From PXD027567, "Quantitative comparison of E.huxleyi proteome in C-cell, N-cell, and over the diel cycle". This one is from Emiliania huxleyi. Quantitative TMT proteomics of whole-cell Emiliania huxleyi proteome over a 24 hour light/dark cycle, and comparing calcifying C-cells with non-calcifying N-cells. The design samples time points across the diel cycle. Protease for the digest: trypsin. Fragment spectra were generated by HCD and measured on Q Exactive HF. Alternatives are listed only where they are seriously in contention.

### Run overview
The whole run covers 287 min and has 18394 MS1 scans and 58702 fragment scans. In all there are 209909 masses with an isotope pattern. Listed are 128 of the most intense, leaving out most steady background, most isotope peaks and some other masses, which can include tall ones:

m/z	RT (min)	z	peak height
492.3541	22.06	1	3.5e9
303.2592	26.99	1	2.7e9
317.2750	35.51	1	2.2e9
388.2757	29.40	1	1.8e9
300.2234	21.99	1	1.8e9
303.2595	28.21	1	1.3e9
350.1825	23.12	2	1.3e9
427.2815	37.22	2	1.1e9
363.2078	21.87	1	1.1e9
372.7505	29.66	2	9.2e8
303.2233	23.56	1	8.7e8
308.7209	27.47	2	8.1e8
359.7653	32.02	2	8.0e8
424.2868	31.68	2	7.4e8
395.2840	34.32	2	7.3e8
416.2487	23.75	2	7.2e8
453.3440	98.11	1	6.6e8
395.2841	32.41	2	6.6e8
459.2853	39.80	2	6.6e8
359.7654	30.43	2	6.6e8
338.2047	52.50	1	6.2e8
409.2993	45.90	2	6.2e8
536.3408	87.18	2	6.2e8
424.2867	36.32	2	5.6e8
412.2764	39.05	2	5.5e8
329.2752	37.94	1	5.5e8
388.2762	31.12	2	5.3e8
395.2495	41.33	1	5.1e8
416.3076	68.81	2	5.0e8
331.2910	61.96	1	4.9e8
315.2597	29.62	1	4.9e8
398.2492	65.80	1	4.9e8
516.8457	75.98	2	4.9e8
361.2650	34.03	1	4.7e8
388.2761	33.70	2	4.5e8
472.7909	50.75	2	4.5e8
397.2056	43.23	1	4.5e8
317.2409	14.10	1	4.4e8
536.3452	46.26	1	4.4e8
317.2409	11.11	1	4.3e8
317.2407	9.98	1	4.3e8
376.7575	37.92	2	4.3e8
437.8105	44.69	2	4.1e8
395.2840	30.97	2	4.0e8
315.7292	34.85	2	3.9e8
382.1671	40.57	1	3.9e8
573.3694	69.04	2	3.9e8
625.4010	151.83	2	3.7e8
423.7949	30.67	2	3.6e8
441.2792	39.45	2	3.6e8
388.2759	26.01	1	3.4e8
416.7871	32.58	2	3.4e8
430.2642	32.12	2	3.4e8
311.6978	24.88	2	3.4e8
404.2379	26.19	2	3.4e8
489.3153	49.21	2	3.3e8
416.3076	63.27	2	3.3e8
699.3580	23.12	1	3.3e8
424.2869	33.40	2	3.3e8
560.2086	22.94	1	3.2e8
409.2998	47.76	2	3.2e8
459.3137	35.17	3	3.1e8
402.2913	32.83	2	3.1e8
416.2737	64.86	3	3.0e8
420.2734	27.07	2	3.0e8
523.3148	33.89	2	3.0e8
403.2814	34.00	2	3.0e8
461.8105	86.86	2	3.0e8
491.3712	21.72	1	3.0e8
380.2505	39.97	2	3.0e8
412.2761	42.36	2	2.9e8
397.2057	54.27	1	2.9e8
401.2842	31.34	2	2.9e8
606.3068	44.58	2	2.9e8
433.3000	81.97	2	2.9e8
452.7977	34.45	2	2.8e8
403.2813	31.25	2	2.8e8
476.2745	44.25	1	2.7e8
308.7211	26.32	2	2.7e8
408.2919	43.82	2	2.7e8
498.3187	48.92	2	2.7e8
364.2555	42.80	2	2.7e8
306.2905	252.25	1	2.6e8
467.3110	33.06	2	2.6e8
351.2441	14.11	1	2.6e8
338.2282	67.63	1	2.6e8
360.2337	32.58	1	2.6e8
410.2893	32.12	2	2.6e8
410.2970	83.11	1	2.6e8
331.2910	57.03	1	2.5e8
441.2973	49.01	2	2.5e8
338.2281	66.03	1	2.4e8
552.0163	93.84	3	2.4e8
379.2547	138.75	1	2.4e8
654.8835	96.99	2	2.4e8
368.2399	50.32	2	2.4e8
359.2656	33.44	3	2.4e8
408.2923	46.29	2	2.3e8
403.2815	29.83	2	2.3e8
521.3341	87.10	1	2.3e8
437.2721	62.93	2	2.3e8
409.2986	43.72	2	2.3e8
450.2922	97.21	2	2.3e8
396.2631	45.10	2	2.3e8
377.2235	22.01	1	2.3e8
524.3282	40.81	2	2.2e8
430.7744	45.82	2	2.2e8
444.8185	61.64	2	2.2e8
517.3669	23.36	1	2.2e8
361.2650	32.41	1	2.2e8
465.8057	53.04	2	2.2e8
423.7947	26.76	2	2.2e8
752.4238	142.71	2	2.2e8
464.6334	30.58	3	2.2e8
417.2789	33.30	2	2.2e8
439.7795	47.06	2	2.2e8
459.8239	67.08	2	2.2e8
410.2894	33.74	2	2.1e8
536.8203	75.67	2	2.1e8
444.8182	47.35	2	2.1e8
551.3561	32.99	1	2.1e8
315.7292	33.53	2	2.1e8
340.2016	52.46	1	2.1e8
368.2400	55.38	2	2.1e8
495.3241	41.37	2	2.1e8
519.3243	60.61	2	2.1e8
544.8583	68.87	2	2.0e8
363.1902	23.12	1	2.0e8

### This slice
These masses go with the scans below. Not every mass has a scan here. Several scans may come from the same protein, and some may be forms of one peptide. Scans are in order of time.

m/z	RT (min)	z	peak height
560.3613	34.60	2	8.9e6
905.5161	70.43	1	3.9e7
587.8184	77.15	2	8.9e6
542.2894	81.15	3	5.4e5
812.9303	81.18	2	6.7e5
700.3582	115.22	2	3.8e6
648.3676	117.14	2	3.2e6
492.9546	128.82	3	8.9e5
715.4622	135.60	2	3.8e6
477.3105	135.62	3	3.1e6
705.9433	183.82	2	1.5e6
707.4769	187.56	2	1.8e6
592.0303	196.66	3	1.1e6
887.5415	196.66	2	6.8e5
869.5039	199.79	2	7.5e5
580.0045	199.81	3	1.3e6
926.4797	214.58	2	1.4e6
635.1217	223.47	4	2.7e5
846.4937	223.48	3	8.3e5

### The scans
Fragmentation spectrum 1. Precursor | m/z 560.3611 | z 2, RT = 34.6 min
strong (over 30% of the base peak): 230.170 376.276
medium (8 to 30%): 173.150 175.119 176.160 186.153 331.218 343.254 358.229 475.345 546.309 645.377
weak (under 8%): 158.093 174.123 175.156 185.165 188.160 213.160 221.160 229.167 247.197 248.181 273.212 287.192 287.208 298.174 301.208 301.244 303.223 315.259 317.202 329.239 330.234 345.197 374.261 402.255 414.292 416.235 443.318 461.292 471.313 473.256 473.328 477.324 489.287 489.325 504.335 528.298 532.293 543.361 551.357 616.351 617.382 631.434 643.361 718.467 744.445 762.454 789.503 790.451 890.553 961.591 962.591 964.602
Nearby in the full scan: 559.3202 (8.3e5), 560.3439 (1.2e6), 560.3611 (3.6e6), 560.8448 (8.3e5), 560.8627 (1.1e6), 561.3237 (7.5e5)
Proposed peptide: [TMT6plex]-TASGVVK[TMT6plex] (0.99)
From: argininosuccinate synthase (ASS1, R1F6E1)
Ion assignments: 376.276: y1, 475.345: y2, 631.434: y4, 718.467: y5, 789.503: y6, 331.218: b1, 402.255: b2, 489.287: b3, 546.309: b4, 645.377: b5, 744.445: b6, 528.298: b4-H2O, 303.223: a1, 374.261: a2, 461.292: a3, 617.382: a5, 551.357: precursor-H2O^2+, 230.170: tag ion

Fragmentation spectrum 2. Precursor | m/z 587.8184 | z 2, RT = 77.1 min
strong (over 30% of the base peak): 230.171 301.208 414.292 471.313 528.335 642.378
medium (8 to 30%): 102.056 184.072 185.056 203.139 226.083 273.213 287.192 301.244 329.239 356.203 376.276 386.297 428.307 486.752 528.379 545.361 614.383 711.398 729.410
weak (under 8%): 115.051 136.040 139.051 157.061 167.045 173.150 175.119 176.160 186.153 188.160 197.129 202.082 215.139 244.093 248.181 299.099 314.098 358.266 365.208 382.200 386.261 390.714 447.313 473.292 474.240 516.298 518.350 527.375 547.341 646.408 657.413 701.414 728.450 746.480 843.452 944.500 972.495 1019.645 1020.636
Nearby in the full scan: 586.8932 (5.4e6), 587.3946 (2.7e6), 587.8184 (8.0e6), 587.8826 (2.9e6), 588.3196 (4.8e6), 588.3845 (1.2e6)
Proposed peptide: [TMT6plex]-AIGGNSNELA (0.99)
From: 60S acidic ribosomal protein P1 (EMIHUDRAFT_358841, R1D1Z4)
Ion assignments: 203.139: y2, 301.208: b1, 414.292: b2, 471.313: b3, 528.335: b4, 642.378: b5, 729.410: b6, 843.452: b7, 972.495: b8, 711.398: b6-H2O, 273.213: a1, 386.297: a2, 614.383: a5, 701.414: a6, 944.500: a8, 102.056: imm(E), 230.171: tag ion

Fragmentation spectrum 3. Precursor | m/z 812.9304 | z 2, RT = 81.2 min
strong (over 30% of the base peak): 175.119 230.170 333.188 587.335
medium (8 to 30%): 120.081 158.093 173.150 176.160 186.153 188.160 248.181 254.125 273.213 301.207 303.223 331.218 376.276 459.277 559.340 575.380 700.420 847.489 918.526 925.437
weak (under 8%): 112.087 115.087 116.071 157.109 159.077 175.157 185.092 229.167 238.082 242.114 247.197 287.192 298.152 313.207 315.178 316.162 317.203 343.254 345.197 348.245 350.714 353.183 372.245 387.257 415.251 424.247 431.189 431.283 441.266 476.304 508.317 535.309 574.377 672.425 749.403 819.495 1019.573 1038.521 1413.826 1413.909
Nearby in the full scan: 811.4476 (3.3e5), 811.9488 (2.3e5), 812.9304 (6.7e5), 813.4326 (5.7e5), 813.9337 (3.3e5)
Proposed peptide: [TMT6plex]-TQQLFATSADGTR (0.99)
From: Prolyl oligopeptidase (EMIHUDRAFT_450620, R1ELV6)
Ion assignments: 175.119: y1, 333.188: y3, 925.437: y9, 1038.521: y10, 331.218: b1, 459.277: b2, 587.335: b3, 700.420: b4, 847.489: b5, 918.526: b6, 1019.573: b7, 157.109: y1-H2O, 158.093: y1-NH3, 315.178: y3-H2O, 316.162: y3-NH3, 431.189: y4-NH3, 441.266: b2-H2O, 303.223: a1, 431.283: a2, 559.340: a3, 672.425: a4, 819.495: a5, 159.077: internal SA, 112.087: imm(R-NH3), 120.081: imm(F), 230.170: tag ion

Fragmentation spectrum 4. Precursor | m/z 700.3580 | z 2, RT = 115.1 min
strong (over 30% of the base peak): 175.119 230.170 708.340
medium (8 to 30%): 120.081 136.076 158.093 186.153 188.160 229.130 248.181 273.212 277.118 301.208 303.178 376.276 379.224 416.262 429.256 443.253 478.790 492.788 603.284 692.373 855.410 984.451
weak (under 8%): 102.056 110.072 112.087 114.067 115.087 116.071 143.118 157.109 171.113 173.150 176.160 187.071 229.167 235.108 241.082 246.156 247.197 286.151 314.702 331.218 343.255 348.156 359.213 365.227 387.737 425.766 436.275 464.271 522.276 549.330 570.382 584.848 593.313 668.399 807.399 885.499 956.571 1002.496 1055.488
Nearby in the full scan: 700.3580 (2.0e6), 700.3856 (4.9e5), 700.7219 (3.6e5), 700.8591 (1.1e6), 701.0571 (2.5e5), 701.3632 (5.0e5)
Proposed peptide: [TMT6plex]-AYEDFEAVAR (0.99)
From: Prolyl oligopeptidase (EMIHUDRAFT_450620, R1ELV6)
Ion assignments: 175.119: y1, 246.156: y2, 416.262: y4, 692.373: y6, 807.399: y7, 301.208: b1, 464.271: b2, 593.313: b3, 708.340: b4, 855.410: b5, 984.451: b6, 1055.488: b7, 157.109: y1-H2O, 158.093: y1-NH3, 229.130: y2-NH3, 273.212: a1, 436.275: a2, 143.118: internal AV-CO, 171.113: internal AV, 277.118: internal FE, 348.156: internal FEA, 102.056: imm(E), 112.087: imm(R-NH3), 120.081: imm(F), 136.076: imm(Y), 230.170: tag ion

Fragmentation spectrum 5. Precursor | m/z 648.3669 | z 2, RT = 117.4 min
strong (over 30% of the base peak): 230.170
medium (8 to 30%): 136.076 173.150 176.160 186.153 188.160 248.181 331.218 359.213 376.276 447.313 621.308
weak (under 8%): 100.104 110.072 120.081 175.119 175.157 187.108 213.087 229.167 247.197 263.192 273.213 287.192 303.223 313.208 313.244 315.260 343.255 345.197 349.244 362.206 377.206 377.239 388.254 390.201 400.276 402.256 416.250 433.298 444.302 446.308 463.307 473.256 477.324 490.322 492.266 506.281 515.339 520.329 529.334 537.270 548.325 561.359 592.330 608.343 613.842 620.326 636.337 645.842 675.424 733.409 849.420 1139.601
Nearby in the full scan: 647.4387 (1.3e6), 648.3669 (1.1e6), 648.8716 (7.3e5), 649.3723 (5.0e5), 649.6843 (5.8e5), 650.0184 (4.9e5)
Proposed peptide: [TMT6plex]-EFDLDAK[TMT6plex] (0.95)
From: Prolyl oligopeptidase (EMIHUDRAFT_450620, R1ELV6)
Ion assignments: 376.276: y1, 447.313: y2, 675.424: y4, 359.213: b1, 506.281: b2, 621.308: b3, 849.420: b5, 331.218: a1, 120.081: imm(F), 230.170: tag ion

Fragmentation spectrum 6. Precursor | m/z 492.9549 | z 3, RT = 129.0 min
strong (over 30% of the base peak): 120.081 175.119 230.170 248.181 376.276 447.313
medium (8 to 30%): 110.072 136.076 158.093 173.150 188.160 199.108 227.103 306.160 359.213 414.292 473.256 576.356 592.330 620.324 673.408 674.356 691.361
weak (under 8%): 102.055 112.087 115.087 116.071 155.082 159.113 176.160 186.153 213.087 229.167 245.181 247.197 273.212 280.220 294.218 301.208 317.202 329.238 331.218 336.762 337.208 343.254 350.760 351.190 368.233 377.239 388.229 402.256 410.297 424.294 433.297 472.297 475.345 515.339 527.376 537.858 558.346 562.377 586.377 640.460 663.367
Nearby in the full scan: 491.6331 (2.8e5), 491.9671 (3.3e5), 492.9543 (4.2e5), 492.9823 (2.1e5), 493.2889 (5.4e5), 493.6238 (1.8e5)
Proposed peptide: [TMT6plex]-EGGFALPEAK[TMT6plex] (0.99)
From: Prolyl oligopeptidase (EMIHUDRAFT_450620, R1ELV6)
Ion assignments: 376.276: y1, 447.313: y2, 576.356: y3, 673.408: y4, 337.208: y4^2+, 359.213: b1, 473.256: b3, 620.324: b4, 691.361: b5, 558.346: y3-H2O, 331.218: a1, 592.330: a4, 663.367: a5, 102.055: imm(E), 120.081: imm(F), 230.170: tag ion

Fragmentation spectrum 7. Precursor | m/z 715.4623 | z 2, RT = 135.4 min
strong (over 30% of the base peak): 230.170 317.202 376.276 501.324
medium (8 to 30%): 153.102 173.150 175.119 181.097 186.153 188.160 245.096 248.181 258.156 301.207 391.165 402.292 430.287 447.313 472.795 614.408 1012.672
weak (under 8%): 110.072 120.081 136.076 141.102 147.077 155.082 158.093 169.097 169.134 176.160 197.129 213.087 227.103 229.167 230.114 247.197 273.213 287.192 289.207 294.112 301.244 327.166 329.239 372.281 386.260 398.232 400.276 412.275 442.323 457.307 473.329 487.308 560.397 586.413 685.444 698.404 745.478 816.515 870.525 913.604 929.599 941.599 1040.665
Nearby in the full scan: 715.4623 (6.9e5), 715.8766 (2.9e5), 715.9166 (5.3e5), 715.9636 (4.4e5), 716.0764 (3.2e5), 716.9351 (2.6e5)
Proposed peptide: [TMT6plex]-SLALAGQIAK[TMT6plex] (0.99)
From: argininosuccinate synthase (ASS1, R1F6E1)
Ion assignments: 376.276: y1, 447.313: y2, 560.397: y3, 745.478: y5, 816.515: y6, 929.599: y7, 317.202: b1, 430.287: b2, 501.324: b3, 614.408: b4, 685.444: b5, 870.525: b7, 412.275: b2-H2O, 289.207: a1, 402.292: a2, 473.329: a3, 586.413: a4, 230.170: tag ion

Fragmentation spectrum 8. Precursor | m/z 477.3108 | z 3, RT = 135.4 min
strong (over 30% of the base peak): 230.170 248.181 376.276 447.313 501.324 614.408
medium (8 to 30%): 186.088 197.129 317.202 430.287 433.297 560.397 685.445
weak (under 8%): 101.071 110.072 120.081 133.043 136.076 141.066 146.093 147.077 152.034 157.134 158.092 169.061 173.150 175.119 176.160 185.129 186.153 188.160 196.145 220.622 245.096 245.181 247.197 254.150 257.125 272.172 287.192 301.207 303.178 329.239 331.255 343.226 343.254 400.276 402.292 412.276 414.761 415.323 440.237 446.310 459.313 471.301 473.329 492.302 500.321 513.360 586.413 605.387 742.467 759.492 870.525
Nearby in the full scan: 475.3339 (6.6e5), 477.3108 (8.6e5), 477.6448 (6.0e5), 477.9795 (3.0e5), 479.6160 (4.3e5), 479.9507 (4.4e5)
Same neutral mass as scan 7, in a different charge state and at about the same time. The peaks in common include scan 7's b2, b3, b4, b5, b7, y1, y2 and y3.
Proposed peptide: [TMT6plex]-SLALAGQIAK[TMT6plex] (0.99)
From: argininosuccinate synthase (ASS1, R1F6E1)
Ion assignments: 376.276: y1, 447.313: y2, 560.397: y3, 317.202: b1, 430.287: b2, 501.324: b3, 614.408: b4, 685.445: b5, 742.467: b6, 870.525: b7, 412.276: b2-H2O, 402.292: a2, 473.329: a3, 586.413: a4, 157.134: internal LA-CO, 158.092: internal GQ-CO, 185.129: internal LA, 186.088: internal GQ, 257.125: internal AGQ, 101.071: imm(Q), 230.170: tag ion

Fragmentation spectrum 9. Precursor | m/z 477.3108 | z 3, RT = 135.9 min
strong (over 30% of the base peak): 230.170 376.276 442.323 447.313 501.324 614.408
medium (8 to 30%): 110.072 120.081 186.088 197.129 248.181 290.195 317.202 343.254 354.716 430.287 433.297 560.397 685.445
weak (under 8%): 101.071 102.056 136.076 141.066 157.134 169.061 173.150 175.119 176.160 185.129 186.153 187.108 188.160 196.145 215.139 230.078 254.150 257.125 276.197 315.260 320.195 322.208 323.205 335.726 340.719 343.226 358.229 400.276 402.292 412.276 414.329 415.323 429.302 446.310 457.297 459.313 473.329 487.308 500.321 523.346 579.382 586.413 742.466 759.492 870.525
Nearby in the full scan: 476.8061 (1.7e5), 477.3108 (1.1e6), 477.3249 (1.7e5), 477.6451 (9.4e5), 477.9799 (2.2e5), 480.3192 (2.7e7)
Same precursor as scan 8. Shared peaks include that scan's b3, b4, b5, b6, b7, y1, y2 and y3.
Proposed peptide: [TMT6plex]-SLALAGQIAK[TMT6plex] (0.99)
From: argininosuccinate synthase (ASS1, R1F6E1)
Ion assignments: 376.276: y1, 447.313: y2, 560.397: y3, 317.202: b1, 430.287: b2, 501.324: b3, 614.408: b4, 685.445: b5, 742.466: b6, 870.525: b7, 429.302: y2-H2O, 412.276: b2-H2O, 402.292: a2, 473.329: a3, 586.413: a4, 157.134: internal LA-CO, 185.129: internal LA, 186.088: internal GQ, 257.125: internal AGQ, 101.071: imm(Q), 230.170: tag ion

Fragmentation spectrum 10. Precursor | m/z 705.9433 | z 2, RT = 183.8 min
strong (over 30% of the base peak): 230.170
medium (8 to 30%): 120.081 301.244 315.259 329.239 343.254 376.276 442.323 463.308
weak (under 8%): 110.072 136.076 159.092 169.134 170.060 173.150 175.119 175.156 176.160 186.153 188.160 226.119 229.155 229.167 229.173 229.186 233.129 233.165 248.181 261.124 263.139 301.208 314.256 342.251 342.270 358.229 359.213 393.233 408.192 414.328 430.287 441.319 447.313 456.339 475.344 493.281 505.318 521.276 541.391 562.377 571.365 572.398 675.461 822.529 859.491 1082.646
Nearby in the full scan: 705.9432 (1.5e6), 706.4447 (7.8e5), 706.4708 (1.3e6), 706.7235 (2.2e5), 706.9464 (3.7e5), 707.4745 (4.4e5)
Proposed peptide: [TMT6plex]-VPYFLVSK[TMT6plex] (0.99)
From: Prolyl oligopeptidase (EMIHUDRAFT_450620, R1ELV6)
Ion assignments: 376.276: y1, 463.308: y2, 562.377: y3, 675.461: y4, 822.529: y5, 1082.646: y7, 329.239: b1, 301.244: a1, 408.192: internal PYF, 521.276: internal PYFL, 120.081: imm(F), 136.076: imm(Y), 230.170: tag ion

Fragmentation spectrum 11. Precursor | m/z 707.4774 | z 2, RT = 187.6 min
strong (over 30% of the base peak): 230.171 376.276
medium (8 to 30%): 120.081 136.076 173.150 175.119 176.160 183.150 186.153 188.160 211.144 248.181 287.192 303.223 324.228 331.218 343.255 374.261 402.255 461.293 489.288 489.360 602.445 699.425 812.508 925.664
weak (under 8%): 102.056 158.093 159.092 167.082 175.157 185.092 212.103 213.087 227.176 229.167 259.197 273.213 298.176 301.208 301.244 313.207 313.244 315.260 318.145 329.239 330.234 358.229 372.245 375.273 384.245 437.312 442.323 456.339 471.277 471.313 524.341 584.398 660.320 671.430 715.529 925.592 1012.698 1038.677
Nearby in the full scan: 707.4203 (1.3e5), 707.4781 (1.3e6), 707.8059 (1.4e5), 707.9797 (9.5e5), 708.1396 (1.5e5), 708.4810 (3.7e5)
Proposed peptide: [TMT6plex]-QLVELLLK[TMT6plex] (0.40) / [TMT6plex]-QIVELLLK[TMT6plex] (0.40)
From: Ankyrin repeat protein (EHUX00137_LOCUS45062, A0A7S3X4N4), if the peptide is right
Ion assignments for the first candidate: 376.276: y1, 489.360: y2, 602.445: y3, 715.529: y4, 358.229: b1, 471.313: b2, 699.425: b4, 812.508: b5, 925.592: b6, 1038.677: b7, 330.234: a1, 671.430: a4, 102.056: imm(E), 230.171: tag ion

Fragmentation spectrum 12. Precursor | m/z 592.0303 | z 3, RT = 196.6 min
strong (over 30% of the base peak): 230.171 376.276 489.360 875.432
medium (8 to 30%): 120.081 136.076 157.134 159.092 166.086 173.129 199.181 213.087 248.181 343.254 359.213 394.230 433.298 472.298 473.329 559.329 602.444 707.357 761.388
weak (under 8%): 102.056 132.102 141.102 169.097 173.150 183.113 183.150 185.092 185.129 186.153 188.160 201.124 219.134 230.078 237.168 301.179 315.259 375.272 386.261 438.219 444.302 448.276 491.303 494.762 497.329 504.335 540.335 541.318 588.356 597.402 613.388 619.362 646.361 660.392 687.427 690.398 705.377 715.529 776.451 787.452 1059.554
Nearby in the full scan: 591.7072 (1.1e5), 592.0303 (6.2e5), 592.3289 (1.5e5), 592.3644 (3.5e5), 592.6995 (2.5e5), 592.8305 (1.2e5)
Proposed peptide: [TMT6plex]-EISSDNIALILK[TMT6plex] (0.99)
From: 60S acidic ribosomal protein P1 (EMIHUDRAFT_358841, R1D1Z4)
Ion assignments: 376.276: y1, 489.360: y2, 602.444: y3, 715.529: y4, 359.213: b1, 472.298: b2, 559.329: b3, 646.361: b4, 761.388: b5, 875.432: b6, 1059.554: b8, 541.318: b3-H2O, 444.302: a2, 157.134: internal IA-CO, 173.129: internal IS-CO, 183.113: internal IS-H2O, 185.129: internal IA, 201.124: internal IS, 230.078: internal DN, 102.056: imm(E), 230.171: tag ion

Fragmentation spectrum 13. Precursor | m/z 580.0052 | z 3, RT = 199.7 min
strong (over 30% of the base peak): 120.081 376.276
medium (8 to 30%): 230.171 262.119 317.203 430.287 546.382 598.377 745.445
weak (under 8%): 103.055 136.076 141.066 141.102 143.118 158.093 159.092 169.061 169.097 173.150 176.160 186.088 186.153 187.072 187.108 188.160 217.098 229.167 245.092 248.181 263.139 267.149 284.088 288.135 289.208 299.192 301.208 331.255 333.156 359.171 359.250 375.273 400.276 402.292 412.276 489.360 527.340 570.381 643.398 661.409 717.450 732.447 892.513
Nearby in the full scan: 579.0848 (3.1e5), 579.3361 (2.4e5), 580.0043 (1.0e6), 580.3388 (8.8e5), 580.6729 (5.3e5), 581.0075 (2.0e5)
Proposed peptide: [TMT6plex]-SLPAFFNADGLK[TMT6plex] (0.99)
From: Prolyl oligopeptidase (EMIHUDRAFT_450620, R1ELV6)
Ion assignments: 376.276: y1, 489.360: y2, 546.382: y3, 661.409: y4, 732.447: y5, 317.203: b1, 430.287: b2, 527.340: b3, 598.377: b4, 745.445: b5, 892.513: b6, 359.250: y1-NH3, 643.398: y4-H2O, 412.276: b2-H2O, 289.208: a1, 402.292: a2, 570.381: a4, 717.450: a5, 141.102: internal PA-CO, 158.093: internal NA-CO, 169.097: internal PA, 186.088: internal NA, 187.072: internal AD, 262.119: internal FN, 333.156: internal FNA, 120.081: imm(F), 230.171: tag ion

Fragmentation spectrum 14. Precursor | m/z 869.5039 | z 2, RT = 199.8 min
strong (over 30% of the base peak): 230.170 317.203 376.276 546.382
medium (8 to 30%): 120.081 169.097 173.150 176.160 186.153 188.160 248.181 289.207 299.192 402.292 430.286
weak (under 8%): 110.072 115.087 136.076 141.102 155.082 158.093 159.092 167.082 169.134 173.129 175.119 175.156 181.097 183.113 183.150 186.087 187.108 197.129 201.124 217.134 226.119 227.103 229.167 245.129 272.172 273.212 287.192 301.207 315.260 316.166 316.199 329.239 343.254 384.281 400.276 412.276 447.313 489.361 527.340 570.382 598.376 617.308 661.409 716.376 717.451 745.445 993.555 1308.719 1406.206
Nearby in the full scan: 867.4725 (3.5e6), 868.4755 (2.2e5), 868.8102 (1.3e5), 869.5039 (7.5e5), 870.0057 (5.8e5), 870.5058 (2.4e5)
The same neutral mass as scan 13, at another charge and at about the same time. The peaks in common include scan 13's b2, b3, b4, b5, y1, y2, y3 and y4.
Proposed peptide: [TMT6plex]-SLPAFFNADGLK[TMT6plex] (0.99)
From: Prolyl oligopeptidase (EMIHUDRAFT_450620, R1ELV6)
Ion assignments: 376.276: y1, 489.361: y2, 546.382: y3, 661.409: y4, 993.555: y7, 1308.719: y10, 317.203: b1, 430.286: b2, 527.340: b3, 598.376: b4, 745.445: b5, 412.276: b2-H2O, 289.207: a1, 402.292: a2, 570.382: a4, 717.451: a5, 141.102: internal PA-CO, 158.093: internal NA-CO, 169.097: internal PA, 186.087: internal NA, 316.166: internal PAF, 120.081: imm(F), 230.170: tag ion

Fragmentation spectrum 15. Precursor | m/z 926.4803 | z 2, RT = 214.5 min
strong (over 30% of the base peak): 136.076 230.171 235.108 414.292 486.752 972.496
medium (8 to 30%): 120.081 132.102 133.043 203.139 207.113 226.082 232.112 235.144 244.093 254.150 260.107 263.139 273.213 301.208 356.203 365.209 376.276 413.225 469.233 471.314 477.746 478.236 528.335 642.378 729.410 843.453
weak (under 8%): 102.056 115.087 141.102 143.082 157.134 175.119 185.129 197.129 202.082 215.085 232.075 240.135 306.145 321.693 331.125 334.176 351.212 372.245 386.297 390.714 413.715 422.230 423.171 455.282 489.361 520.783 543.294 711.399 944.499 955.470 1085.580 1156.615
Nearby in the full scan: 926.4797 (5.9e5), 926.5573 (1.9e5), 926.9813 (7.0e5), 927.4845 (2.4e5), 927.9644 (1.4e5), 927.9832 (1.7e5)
Against scan 2, the neutral mass is about 677.32 Da heavier. Recurring here: scan 2's b1, b2, b3, b4, b5, b6, b7 and b8.
Proposed peptide: [TMT6plex]-AIGGNSNELAC[Carbamidomethyl]VYAAL (0.99)
From: 60S acidic ribosomal protein P1 (EMIHUDRAFT_358841, R1D1Z4)
Ion assignments: 132.102: y1, 203.139: y2, 301.208: b1, 414.292: b2, 471.314: b3, 528.335: b4, 642.378: b5, 729.410: b6, 843.453: b7, 972.496: b8, 1085.580: b9, 1156.615: b10, 185.129: y2-H2O, 711.399: b6-H2O, 955.470: b8-NH3, 273.213: a1, 386.297: a2, 944.499: a8, 306.145: internal YAA, 331.125: internal SNE, 334.176: internal VYA, 423.171: internal C[Carbamidomethyl]VY, 102.056: imm(E), 133.043: imm(C(cam)), 136.076: imm(Y), 230.171: tag ion

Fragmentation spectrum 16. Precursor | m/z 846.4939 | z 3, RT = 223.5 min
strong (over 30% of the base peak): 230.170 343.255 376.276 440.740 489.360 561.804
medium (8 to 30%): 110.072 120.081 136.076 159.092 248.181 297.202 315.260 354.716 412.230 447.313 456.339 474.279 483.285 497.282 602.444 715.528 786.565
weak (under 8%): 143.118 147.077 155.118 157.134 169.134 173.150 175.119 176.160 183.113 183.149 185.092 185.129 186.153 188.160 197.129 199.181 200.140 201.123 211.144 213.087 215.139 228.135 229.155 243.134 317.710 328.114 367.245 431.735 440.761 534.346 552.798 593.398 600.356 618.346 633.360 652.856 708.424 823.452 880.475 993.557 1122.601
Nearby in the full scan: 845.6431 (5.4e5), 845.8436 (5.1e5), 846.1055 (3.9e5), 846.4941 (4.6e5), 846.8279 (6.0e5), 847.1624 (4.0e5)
Relative to scan 12, the neutral mass is about 763.39 Da heavier. Shared peaks include scan 12's y1, y2, y3 and y4. Moved by the same mass: scan 12's b1 to 1122.601 (b8 here).
Proposed peptide: [TMT6plex]-ILHDDGLEISSDNIALILK[TMT6plex] (0.99)
From: 60S acidic ribosomal protein P1 (EMIHUDRAFT_358841, R1D1Z4)
Ion assignments: 376.276: y1, 489.360: y2, 602.444: y3, 715.528: y4, 786.565: y5, 343.255: b1, 456.339: b2, 593.398: b3, 297.202: b3^2+, 708.424: b4, 354.716: b4^2+, 823.452: b5, 412.230: b5^2+, 880.475: b6, 440.740: b6^2+, 993.557: b7, 497.282: b7^2+, 1122.601: b8, 561.804: b8^2+, 618.346: b9^2+, 431.735: b6-H2O^2+, 552.798: b8-H2O^2+, 652.856: b10-H2O^2+, 315.260: a1, 157.134: internal IA-CO, 183.113: internal IS-H2O, 185.129: internal IA, 200.140: internal NI-CO, 201.123: internal IS, 215.139: internal LE-CO, 228.135: internal NI, 243.134: internal LE, 110.072: imm(H), 230.170: tag ion

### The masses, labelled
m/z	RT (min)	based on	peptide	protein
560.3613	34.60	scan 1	[TMT6plex]-TASGVVK[TMT6plex]	ASS1
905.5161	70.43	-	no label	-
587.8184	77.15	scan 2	[TMT6plex]-AIGGNSNELA	60S acidic ribosomal protein P1 (R1D1Z4)
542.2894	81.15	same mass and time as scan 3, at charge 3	[TMT6plex]-TQQLFATSADGTR	Prolyl oligopeptidase (R1ELV6)
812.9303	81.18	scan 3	[TMT6plex]-TQQLFATSADGTR	Prolyl oligopeptidase (R1ELV6)
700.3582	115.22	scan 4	[TMT6plex]-AYEDFEAVAR	Prolyl oligopeptidase (R1ELV6)
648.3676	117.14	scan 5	[TMT6plex]-EFDLDAK[TMT6plex]	Prolyl oligopeptidase (R1ELV6)
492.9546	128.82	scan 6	[TMT6plex]-EGGFALPEAK[TMT6plex]	Prolyl oligopeptidase (R1ELV6)
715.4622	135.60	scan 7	[TMT6plex]-SLALAGQIAK[TMT6plex]	ASS1
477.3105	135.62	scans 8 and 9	[TMT6plex]-SLALAGQIAK[TMT6plex]	ASS1
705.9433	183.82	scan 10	[TMT6plex]-VPYFLVSK[TMT6plex]	Prolyl oligopeptidase (R1ELV6)
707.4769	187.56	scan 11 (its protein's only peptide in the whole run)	[TMT6plex]-QLVELLLK[TMT6plex] (only a guess)	Ankyrin repeat protein (A0A7S3X4N4), if the peptide is right (rests on one peptide)
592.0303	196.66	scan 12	[TMT6plex]-EISSDNIALILK[TMT6plex]	60S acidic ribosomal protein P1 (R1D1Z4)
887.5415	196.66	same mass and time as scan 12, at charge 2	[TMT6plex]-EISSDNIALILK[TMT6plex]	60S acidic ribosomal protein P1 (R1D1Z4)
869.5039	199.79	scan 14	[TMT6plex]-SLPAFFNADGLK[TMT6plex]	Prolyl oligopeptidase (R1ELV6)
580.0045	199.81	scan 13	[TMT6plex]-SLPAFFNADGLK[TMT6plex]	Prolyl oligopeptidase (R1ELV6)
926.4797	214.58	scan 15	[TMT6plex]-AIGGNSNELAC[Carbamidomethyl]VYAAL	60S acidic ribosomal protein P1 (R1D1Z4)
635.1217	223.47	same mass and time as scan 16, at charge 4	[TMT6plex]-ILHDDGLEISSDNIALILK[TMT6plex]	60S acidic ribosomal protein P1 (R1D1Z4)
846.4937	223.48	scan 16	[TMT6plex]-ILHDDGLEISSDNIALILK[TMT6plex]	60S acidic ribosomal protein P1 (R1D1Z4)

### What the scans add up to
- Scans 1, 7, 8 and 9: 2 peptides of argininosuccinate synthase (ASS1, R1F6E1). These scans cover residues 345-351 and 403-412 of its 412 residues.
- Scans 2, 12, 15 and 16: 4 peptides of 60S acidic ribosomal protein P1 (EMIHUDRAFT_358841, R1D1Z4). These scans cover residues 2-36 of its 115 residues.
- Scans 3, 4, 5, 6, 10, 13 and 14: 6 peptides of Prolyl oligopeptidase (EMIHUDRAFT_450620, R1ELV6). These scans cover residues 535-541, 548-557, 781-813 and 882-891 of its 1237 residues.